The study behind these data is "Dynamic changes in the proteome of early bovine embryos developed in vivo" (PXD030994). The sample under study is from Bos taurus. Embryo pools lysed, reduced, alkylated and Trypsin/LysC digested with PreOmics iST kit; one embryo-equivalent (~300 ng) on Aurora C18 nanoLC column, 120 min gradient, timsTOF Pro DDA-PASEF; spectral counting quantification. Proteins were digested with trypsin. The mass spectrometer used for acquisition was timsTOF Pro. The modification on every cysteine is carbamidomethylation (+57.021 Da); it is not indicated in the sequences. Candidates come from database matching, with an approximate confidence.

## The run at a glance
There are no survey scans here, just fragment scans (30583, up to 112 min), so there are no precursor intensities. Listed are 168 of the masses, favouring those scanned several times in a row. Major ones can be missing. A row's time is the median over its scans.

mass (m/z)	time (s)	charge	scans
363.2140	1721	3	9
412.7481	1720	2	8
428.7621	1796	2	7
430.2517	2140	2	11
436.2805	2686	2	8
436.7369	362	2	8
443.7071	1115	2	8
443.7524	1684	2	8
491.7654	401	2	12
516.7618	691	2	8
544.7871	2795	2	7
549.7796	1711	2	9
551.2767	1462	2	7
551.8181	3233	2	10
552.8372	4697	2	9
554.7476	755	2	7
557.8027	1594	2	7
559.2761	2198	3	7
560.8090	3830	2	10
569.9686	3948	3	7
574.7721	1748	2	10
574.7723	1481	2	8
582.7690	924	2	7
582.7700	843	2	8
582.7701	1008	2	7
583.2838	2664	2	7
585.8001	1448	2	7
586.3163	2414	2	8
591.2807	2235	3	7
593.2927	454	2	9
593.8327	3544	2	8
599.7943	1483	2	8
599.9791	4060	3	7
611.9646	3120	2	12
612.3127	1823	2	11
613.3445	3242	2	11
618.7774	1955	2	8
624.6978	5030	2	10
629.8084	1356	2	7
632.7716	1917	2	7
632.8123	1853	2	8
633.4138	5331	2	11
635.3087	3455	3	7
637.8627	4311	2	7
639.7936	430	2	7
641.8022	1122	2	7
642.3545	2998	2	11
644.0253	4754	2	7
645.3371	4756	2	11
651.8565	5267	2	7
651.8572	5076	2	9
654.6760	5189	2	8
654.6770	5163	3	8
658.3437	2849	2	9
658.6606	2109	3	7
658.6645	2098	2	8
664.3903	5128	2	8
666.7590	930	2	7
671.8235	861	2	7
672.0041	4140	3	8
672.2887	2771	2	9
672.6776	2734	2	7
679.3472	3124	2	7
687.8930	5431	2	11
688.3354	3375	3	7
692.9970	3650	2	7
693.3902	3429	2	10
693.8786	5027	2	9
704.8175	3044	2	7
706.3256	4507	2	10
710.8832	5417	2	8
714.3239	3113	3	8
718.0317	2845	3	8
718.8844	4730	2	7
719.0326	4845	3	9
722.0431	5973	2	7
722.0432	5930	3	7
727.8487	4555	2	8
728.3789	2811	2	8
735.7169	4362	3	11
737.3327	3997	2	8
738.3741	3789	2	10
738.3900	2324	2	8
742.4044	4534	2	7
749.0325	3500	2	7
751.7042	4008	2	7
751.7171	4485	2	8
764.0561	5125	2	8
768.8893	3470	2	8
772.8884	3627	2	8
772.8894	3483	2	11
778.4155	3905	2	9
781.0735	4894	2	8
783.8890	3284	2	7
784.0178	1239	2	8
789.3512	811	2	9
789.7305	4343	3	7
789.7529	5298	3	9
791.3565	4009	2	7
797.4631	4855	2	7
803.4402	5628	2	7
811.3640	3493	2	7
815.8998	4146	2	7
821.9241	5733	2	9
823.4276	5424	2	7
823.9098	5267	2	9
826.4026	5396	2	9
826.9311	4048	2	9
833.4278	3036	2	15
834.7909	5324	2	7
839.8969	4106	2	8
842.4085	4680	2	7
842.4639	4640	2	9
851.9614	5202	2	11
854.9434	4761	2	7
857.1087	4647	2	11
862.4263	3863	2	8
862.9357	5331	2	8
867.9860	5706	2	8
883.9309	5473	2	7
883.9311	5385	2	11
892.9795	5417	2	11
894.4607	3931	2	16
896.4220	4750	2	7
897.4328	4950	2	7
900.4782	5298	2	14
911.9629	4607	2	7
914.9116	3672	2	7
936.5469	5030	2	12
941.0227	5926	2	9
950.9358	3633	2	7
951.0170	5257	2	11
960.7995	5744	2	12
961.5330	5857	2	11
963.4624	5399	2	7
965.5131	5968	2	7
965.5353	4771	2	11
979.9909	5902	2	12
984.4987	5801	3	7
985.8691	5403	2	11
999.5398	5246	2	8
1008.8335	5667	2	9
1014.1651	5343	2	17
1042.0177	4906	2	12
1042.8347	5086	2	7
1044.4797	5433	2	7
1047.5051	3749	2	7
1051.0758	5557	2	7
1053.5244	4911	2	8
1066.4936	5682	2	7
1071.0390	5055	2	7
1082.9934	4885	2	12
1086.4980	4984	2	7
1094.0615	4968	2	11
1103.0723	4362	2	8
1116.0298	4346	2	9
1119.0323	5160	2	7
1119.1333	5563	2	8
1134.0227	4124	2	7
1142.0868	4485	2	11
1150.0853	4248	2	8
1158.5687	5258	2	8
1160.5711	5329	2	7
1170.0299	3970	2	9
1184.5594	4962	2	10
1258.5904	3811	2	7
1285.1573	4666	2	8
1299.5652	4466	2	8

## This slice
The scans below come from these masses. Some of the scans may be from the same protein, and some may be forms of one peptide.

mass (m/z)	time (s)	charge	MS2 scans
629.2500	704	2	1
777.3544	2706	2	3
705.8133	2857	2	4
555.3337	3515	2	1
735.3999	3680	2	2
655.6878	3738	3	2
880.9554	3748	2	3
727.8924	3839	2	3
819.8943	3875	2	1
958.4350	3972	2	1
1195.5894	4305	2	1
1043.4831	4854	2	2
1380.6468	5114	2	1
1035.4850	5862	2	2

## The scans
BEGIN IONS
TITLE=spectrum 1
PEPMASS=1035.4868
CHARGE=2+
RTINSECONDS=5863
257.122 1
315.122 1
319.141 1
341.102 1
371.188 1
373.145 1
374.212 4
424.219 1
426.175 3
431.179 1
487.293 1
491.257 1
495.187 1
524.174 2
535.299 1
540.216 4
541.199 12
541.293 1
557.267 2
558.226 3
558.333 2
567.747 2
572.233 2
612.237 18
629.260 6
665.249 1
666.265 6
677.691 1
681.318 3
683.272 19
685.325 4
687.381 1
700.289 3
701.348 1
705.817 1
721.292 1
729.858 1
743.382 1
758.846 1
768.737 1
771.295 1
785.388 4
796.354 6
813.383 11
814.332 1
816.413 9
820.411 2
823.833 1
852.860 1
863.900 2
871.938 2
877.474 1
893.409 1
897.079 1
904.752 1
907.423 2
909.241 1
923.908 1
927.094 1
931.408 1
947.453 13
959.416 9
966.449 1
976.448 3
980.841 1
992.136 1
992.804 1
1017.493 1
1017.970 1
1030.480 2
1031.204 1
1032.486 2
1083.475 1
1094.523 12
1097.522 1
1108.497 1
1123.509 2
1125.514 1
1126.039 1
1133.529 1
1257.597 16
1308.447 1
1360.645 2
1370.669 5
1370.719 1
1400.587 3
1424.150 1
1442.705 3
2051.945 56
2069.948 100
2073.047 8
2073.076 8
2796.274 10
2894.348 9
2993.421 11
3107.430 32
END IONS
First choice: QQWDAAIYFMEEALQAR
Conf.: 99%
From: Dynamin-like GTPase OPA1, mitochondrial (OPA1, A0A3Q1LJL3)
Assignments:
mz,ion
257.122,b2
371.188,internal-DAAI
373.145,internal-WDA
374.212,y3
424.219,internal-IYF
426.175,b3-NH3
487.293,y4
540.216,b4-H2O
541.199,b4-NH3
558.226,b4
558.333,y5
612.237,b5-NH3
629.260,b5
683.272,b6-NH3
687.381,y6
785.388,a7
796.354,b7-NH3
813.383,b7
816.413,y7
907.423,y15^2
947.453,y8
959.416,b8-NH3
976.448,b8
1094.523,y9
1123.509,b9
1257.597,y10
1370.669,y11
2069.948,precursor

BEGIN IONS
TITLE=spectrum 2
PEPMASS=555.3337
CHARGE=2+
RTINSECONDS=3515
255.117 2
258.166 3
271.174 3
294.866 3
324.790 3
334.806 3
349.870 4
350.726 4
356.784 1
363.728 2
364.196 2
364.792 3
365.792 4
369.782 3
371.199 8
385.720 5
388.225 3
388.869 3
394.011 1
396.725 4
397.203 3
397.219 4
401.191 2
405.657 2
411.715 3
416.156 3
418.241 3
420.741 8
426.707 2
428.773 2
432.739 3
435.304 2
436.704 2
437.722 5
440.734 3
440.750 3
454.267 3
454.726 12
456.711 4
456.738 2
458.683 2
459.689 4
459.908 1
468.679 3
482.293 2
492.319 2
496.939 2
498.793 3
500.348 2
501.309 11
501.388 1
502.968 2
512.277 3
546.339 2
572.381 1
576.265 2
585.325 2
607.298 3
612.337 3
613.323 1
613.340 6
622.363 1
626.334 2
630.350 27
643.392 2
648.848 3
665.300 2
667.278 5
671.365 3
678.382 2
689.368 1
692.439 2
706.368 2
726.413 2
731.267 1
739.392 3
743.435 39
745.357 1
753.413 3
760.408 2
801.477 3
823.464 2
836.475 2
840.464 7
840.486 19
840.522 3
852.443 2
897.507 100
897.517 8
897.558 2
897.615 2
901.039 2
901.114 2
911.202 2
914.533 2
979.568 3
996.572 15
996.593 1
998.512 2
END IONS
First choice: IVGPLEINVR
Conf.: 99%
From: Cartilage intermediate layer protein (CILP, A0AAA9TBD5)
Assignments:
mz,ion
371.199,y3-NH3
388.225,y3
397.203,internal-GPLE
420.741,y7^2
440.750,y8-NH3^2
498.793,y9^2
501.309,y4
546.339,precursor-H2O^2
612.337,y5-H2O
613.323,y5-NH3
630.350,y5
726.413,y6-NH3
743.435,y6
823.464,y7-NH3
836.475,b8
840.486,y7
897.517,y8
979.568,y9-NH3
996.593,y9

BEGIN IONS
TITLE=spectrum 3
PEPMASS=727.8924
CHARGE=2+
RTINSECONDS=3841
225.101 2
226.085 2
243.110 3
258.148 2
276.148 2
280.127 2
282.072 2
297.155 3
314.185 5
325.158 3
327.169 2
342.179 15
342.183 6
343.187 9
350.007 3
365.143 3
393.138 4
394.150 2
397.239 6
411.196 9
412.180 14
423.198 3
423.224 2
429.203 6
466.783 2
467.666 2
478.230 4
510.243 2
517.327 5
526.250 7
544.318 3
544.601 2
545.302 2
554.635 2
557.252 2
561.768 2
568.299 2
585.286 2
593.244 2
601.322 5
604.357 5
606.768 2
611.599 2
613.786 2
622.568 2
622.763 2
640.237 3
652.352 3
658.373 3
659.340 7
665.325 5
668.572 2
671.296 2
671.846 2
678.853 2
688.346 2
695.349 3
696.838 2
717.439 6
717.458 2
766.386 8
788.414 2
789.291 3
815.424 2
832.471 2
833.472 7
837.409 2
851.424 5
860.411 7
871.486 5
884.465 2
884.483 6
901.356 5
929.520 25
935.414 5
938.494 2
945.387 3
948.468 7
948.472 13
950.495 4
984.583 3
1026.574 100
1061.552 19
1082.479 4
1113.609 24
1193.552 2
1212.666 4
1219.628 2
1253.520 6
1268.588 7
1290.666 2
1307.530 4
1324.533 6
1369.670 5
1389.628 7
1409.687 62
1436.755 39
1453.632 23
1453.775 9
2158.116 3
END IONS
First choice: QNVSPPDLSGLSLK
Conf.: 99%
From: Protein maelstrom homolog (MAEL, Q32KV2)
Assignments:
mz,ion
225.101,b2-H2O
226.085,b2-NH3
243.110,b2
314.185,a3
342.179,b3
411.196,b4-H2O
412.180,b4-NH3
423.224,internal-PPDL
429.203,b4
517.327,y5
526.250,b5
604.357,y6
717.458,y7
832.471,y8
851.424,b8
929.520,y9
1026.574,y10
1113.609,y11
1212.666,y12
1290.666,b13-H2O

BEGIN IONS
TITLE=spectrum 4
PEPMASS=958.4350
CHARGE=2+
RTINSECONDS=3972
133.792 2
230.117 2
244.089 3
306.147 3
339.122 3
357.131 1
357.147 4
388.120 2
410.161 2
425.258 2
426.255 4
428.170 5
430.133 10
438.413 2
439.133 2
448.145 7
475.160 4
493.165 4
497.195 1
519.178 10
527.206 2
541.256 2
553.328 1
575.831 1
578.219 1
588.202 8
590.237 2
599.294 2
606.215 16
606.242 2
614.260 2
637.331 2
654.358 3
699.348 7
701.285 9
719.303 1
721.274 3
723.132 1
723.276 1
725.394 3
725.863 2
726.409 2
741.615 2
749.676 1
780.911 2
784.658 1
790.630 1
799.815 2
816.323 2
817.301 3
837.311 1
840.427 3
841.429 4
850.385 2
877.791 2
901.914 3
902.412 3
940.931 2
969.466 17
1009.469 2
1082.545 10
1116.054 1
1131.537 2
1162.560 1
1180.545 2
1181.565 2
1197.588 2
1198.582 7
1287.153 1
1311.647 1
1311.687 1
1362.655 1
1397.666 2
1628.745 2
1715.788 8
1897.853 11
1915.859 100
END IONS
First choice: [Acetyl]-ASSCASIDIEDATQHLR
Conf.: 99%
From: Enhancer of mRNA-decapping protein 4 (EDC4, E1BJH1)
Assignments:
mz,ion
425.258,y3
430.133,b4-H2O
448.145,b4
519.178,b5
553.328,y4
578.219,a6
588.202,b6-H2O
599.294,y10^2
606.215,b6
637.331,y5-NH3
654.358,y5
699.348,y12^2
701.285,b7-H2O
719.303,b7
725.394,y6
725.863,y13-H2O^2
816.323,b8-H2O
840.427,y7
901.914,y16^2
902.412,y16^2 M+1
969.466,y8
1082.545,y9
1180.545,y10-NH3
1197.588,y10
1397.666,y12
1628.745,y14
1715.788,y15
1915.859,precursor

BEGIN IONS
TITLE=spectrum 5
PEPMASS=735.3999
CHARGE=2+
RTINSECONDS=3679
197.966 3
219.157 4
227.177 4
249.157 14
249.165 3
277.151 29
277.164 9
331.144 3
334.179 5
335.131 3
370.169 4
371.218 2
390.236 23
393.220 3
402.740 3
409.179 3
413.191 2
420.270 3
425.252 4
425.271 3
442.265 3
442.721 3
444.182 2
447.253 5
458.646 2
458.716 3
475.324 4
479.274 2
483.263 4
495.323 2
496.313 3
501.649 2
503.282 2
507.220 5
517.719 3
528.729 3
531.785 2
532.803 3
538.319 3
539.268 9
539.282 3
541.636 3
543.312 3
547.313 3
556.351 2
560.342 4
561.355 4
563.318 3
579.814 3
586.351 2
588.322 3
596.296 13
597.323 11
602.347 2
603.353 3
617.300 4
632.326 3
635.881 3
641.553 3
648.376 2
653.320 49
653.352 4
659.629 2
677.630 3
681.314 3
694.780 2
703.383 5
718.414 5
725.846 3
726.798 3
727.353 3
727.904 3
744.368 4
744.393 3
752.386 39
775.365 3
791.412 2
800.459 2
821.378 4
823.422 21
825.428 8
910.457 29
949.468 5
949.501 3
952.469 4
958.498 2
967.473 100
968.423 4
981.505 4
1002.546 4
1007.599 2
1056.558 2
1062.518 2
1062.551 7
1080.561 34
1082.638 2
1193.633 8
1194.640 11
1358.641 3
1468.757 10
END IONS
First choice: YLILGSAVGGGYTAK
Conf.: 99%
From: Dynamin-like GTPase OPA1, mitochondrial (OPA1, A0A3Q1LJL3)
Assignments:
mz,ion
249.157,a2
277.151,b2
335.131,internal-GGGY
390.236,b3
531.785,y12-H2O^2
539.282,y5
560.342,b5
588.322,y13-H2O^2
596.296,y6
597.323,y13^2
653.320,y7
718.414,b7
752.386,y8
823.422,y9
910.457,y10
949.468,y11-H2O
967.473,y11
1062.551,y12-H2O
1080.561,y12
1193.633,y13
1194.640,y13 M+1

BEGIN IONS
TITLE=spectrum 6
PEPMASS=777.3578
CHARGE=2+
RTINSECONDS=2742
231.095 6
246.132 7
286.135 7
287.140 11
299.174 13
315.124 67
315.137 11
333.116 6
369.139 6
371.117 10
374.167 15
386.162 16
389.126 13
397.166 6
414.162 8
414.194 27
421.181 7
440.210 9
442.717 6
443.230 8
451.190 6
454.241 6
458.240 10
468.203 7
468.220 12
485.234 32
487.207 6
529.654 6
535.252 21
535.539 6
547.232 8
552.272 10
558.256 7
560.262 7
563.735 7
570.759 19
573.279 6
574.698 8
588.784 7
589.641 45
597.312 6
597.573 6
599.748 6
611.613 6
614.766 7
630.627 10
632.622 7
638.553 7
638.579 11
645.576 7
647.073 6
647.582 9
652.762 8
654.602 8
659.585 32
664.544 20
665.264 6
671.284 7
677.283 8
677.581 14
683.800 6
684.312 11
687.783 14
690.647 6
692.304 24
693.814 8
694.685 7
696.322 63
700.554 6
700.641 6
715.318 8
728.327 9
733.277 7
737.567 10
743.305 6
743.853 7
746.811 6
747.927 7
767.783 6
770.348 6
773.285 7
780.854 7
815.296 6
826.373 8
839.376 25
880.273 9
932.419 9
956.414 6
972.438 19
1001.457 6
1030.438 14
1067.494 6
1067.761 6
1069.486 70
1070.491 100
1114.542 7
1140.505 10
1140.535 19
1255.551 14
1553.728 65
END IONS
First choice: VAQDAPFEGSTEFR
Conf.: 99%
From: Stabilizer of axonemal microtubules 2 (SAXO2, A0AAA9SKC9)
Assignments:
mz,ion
299.174,b3
374.167,internal-PFE
386.162,internal-AQDA
397.166,b4-NH3
414.194,b4
468.203,b5-NH3
485.234,b5
535.252,y9^2
552.272,y4
570.759,y10^2
683.800,y12-NH3^2
692.304,y12^2
696.322,y6
972.438,y8
1069.486,y9
1140.535,y10
1255.551,y11

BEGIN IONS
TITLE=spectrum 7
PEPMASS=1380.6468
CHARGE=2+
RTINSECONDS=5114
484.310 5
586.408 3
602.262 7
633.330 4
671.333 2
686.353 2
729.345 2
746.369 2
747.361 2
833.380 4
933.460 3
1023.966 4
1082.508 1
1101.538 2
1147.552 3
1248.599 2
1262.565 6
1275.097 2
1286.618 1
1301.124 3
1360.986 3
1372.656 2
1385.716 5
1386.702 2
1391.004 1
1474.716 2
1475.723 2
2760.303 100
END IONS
First choice: LVTDQNISDNWVIDSGAVSDWNVGR
Conf.: 90%
From: Low molecular weight phosphotyrosine protein phosphatase (ACP1, P11064)
Assignments:
mz,ion
671.333,b6
729.345,y6-NH3
746.369,y6
833.380,y7
1082.508,b10-H2O
1147.552,y11
1262.565,y12
1286.618,b11
1474.716,y14
1475.723,y14 M+1
2760.303,precursor

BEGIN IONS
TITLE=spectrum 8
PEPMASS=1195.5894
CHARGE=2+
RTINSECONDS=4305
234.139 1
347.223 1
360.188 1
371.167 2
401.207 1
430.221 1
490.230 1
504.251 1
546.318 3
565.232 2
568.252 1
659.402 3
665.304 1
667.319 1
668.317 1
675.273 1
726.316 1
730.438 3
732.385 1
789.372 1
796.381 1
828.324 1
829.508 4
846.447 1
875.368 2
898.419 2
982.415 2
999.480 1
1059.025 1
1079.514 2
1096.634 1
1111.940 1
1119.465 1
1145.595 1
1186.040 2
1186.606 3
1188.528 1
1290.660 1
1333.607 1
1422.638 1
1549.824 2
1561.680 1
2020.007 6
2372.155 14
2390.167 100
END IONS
First choice: QQNPNGGFSSTQDTVVALQALSK
Conf.: 90%
From: Pregnancy zone protein (LOC506828, F1MJK3)
Assignments:
mz,ion
234.139,y2
347.223,y3
371.167,b3
546.318,y5
565.232,b5-NH3
659.402,y6
730.438,y7
829.508,y8
1059.025,y21-NH3^2
1561.680,b15
2020.007,y20
2390.167,precursor

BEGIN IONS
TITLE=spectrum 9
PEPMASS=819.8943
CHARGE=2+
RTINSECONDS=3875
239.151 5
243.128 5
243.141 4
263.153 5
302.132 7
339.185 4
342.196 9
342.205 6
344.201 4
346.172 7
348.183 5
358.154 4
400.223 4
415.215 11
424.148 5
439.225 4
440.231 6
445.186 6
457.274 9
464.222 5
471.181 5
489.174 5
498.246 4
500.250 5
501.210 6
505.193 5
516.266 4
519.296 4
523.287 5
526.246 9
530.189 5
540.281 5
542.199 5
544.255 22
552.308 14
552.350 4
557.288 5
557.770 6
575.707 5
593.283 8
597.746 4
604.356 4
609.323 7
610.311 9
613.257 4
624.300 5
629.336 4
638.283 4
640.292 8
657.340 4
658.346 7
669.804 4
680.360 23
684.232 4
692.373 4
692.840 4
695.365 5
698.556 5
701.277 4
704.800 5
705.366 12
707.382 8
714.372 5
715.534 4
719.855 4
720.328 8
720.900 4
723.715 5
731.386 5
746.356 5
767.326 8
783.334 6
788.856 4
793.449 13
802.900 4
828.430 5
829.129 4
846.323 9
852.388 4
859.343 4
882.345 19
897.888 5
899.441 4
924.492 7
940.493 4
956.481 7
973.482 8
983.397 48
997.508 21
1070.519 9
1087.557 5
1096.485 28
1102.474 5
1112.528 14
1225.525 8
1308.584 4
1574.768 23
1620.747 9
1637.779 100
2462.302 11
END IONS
First choice: LSYYDGM[Oxidation]IQLTYR
Conf.: 90%
From: Cation-independent mannose-6-phosphate receptor (IGF2R, P08169)
Assignments:
mz,ion
346.172,b3-H2O
439.225,y3
552.308,y4
680.360,y5
793.449,y6
846.323,b7
997.508,y8
1112.528,y9

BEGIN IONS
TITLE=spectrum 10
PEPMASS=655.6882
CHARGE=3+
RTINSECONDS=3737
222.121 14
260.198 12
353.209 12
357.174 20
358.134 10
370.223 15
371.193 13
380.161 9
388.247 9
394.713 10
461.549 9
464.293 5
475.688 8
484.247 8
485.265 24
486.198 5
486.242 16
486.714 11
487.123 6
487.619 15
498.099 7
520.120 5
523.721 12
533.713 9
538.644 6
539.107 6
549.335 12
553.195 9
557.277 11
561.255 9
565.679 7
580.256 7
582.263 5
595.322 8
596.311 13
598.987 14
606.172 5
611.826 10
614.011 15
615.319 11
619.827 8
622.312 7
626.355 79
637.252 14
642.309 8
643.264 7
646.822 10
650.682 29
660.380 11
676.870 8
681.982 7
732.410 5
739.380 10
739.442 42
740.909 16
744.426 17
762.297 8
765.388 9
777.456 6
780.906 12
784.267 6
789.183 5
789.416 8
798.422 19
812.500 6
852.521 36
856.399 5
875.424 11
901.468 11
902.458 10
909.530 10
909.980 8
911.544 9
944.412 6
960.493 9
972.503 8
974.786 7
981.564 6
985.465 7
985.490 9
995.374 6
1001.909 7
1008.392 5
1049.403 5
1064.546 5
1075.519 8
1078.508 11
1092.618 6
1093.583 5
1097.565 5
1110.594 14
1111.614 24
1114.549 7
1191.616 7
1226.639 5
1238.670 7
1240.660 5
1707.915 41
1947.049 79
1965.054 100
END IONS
First choice: EKIDQLQEELLHTQLK
Conf.: 99%
From: Dynamin-like GTPase OPA1, mitochondrial (OPA1, A0A3Q1LJL3)
Assignments:
mz,ion
260.198,y2
353.209,b3-H2O
357.174,internal-IDQ
370.223,y6^2
371.193,internal-LQE
388.247,y3
484.247,b8-NH3^2
557.277,b9^2
596.311,b5-H2O
619.827,y10^2
626.355,y5
739.442,y6
780.906,b13-NH3^2
789.416,b13^2
852.521,y7
901.468,b15-NH3^2
909.980,b15^2
981.564,y8
1092.618,y9-H2O
1093.583,y9-NH3
1110.594,y9
1226.639,b10
1238.670,y10
1707.915,y14
1965.054,precursor

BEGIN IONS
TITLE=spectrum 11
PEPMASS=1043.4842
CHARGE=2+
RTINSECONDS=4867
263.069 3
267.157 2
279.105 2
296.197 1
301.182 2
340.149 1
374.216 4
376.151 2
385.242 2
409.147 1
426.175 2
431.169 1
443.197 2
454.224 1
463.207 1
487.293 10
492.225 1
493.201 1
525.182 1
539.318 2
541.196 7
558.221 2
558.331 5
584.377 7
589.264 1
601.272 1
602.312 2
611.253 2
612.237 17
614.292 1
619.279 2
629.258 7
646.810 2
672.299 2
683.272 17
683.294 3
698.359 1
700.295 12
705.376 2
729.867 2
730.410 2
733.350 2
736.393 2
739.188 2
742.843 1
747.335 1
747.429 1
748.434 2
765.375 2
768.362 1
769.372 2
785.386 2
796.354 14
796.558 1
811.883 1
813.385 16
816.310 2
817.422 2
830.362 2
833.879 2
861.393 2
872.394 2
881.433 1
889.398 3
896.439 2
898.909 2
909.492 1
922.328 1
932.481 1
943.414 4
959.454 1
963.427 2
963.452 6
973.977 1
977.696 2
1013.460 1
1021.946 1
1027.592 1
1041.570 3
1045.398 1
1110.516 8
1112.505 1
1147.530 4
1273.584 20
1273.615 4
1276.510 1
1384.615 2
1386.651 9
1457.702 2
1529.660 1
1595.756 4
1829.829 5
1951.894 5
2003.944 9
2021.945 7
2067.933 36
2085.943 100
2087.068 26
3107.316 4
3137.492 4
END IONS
Relative to scan 1, this peptide measures about 15.99 Da heavier. Recurring here: scan 1's b4, b5, b7, y3, y4 and y5. Moved by the same mass: that scan's y8 to 963.452, y9 to 1110.516, y10 to 1273.584, y11 to 1386.651.
First choice: QQWDAAIYFM[Oxidation]EEALQAR
Conf.: 99%
From: Dynamin-like GTPase OPA1, mitochondrial (OPA1, A0A3Q1LJL3)
Assignments:
mz,ion
374.216,y3
426.175,b3-NH3
443.197,b3
487.293,y4
541.196,b4-NH3
558.221,b4
558.331,y5
611.253,b5-H2O
612.237,b5-NH3
629.258,b5
672.299,a6
683.272,b6-NH3
700.295,b6
785.386,a7
796.354,b7-NH3
813.385,b7
963.452,y8
1110.516,y9
1273.584,y10
1386.651,y11
1457.702,y12
1829.829,y15
2085.943,precursor

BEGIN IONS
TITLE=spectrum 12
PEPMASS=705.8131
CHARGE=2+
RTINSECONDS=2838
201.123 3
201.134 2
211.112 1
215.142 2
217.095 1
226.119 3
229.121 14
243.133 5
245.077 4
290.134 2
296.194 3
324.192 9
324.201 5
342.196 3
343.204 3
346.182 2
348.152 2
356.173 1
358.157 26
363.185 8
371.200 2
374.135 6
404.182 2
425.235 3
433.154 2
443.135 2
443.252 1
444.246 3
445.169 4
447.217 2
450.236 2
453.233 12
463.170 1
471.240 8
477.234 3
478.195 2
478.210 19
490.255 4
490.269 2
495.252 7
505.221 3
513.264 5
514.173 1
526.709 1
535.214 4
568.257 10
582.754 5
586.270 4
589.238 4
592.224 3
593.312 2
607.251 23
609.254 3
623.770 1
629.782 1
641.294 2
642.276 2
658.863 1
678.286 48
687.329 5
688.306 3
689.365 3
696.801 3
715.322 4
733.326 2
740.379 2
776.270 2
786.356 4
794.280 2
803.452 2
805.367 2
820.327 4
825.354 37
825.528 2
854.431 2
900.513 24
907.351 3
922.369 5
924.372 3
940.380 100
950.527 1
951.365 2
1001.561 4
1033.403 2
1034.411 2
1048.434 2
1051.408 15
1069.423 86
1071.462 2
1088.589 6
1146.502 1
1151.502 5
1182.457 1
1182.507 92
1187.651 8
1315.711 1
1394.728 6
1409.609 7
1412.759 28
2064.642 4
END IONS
First choice: EVLEDFAEDSEK
Conf.: 99%
From: Dynamin-like GTPase OPA1, mitochondrial (OPA1, A0A3Q1LJL3)
Assignments:
mz,ion
201.123,a2
243.133,internal-LE
324.192,b3-H2O
342.196,b3
348.152,internal-FAE
358.157,internal-LED
363.185,y3
404.182,y7-H2O^2
453.233,b4-H2O
471.240,b4
478.210,y4
505.221,internal-LEDF
526.709,y9-NH3^2
535.214,y9^2
568.257,b5-H2O
582.754,y10-H2O^2
586.270,b5
589.238,y5-H2O
607.251,y5
641.294,y11^2
678.286,y6
696.801,precursor-H2O^2
715.322,b6-H2O
733.326,b6
786.356,b7-H2O
825.354,y7
922.369,y8-H2O
940.380,y8
1048.434,b9
1051.408,y9-H2O
1069.423,y9
1182.507,y10

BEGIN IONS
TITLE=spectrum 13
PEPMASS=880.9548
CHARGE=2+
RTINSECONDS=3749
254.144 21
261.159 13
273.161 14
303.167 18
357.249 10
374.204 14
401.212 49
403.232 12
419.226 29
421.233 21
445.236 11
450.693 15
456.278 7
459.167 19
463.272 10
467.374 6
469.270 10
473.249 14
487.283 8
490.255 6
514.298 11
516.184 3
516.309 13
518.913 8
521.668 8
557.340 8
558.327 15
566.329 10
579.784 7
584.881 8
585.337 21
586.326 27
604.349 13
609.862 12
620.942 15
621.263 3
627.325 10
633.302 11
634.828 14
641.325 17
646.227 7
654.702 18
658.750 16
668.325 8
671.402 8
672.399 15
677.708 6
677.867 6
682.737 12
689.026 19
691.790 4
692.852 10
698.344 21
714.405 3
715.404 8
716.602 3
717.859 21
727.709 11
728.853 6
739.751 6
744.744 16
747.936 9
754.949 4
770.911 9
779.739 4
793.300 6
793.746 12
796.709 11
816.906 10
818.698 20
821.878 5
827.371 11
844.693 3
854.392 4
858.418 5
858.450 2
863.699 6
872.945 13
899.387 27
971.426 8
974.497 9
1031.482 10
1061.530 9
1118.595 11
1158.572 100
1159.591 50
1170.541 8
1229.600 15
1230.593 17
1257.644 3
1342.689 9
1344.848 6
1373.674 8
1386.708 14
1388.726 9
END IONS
First choice: IFASIAPSIYGHEDIK
Conf.: 99%
From: DNA replication licensing factor MCM2 (MCM2, A0A3Q1LHC9)
Assignments:
mz,ion
261.159,b2
401.212,b4-H2O
419.226,b4
514.298,b5-H2O
579.784,y10^2
585.337,b6-H2O
641.325,y5
698.344,y6
974.497,y8
1061.530,y9
1158.572,y10
1229.600,y11
1230.593,y11 M+1
1257.644,b12
1342.689,y12
1386.708,b13

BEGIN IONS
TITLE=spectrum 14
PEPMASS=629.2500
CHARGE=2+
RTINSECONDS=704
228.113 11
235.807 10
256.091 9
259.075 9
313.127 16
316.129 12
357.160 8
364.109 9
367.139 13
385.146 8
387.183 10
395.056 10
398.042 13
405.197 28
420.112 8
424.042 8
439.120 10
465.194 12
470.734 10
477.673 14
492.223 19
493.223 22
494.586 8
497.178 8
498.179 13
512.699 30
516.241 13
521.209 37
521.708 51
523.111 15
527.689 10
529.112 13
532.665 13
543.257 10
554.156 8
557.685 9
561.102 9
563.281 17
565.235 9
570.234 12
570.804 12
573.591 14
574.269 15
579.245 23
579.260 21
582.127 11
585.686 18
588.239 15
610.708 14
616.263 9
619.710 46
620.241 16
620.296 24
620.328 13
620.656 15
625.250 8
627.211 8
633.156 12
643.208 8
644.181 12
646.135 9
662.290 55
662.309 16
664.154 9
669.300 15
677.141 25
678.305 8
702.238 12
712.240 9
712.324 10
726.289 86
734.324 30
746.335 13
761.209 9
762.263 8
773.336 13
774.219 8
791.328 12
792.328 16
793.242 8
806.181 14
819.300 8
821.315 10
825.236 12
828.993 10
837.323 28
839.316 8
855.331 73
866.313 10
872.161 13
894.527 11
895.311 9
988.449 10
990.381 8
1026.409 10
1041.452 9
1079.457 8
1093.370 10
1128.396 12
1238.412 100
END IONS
First choice: ESWEM[Oxidation]SSEEK
Conf.: 99%
From: Peptidyl-prolyl cis-trans isomerase FKBP4 (FKBP4, Q9TRY0)
Assignments:
mz,ion
385.146,b3-H2O
387.183,y3-H2O
405.197,y3
492.223,y4
512.699,y8-NH3^2
521.209,y8^2
579.260,y5
620.241,precursor-H2O^2
662.290,y6-CH4SO
726.289,y6
837.323,y7-H2O
855.331,y7
1093.370,b9-H2O

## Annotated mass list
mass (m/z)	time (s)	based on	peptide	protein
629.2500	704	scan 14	ESWEM[Oxidation]SSEEK	FKBP4
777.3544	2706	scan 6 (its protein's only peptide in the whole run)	VAQDAPFEGSTEFR	SAXO2 (rests on one peptide)
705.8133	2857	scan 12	EVLEDFAEDSEK	OPA1
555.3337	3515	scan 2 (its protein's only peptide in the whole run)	IVGPLEINVR	CILP (rests on one peptide)
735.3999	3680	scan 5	YLILGSAVGGGYTAK	OPA1
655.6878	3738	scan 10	EKIDQLQEELLHTQLK	OPA1
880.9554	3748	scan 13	IFASIAPSIYGHEDIK	MCM2
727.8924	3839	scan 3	QNVSPPDLSGLSLK	MAEL
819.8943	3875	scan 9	LSYYDGM[Oxidation]IQLTYR	IGF2R
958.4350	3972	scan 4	[Acetyl]-ASSCASIDIEDATQHLR	EDC4
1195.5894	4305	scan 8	QQNPNGGFSSTQDTVVALQALSK	Pregnancy zone protein (F1MJK3)
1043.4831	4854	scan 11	QQWDAAIYFM[Oxidation]EEALQAR	OPA1
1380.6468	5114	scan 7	LVTDQNISDNWVIDSGAVSDWNVGR	ACP1
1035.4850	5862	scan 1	QQWDAAIYFMEEALQAR	OPA1

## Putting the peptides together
- Scans 1, 5, 10, 11 and 12: 4 peptides of Dynamin-like GTPase OPA1, mitochondrial (OPA1, A0A3Q1LJL3). These scans cover residues 102-116, 284-299, 810-826 and 983-994 of its 1031 residues.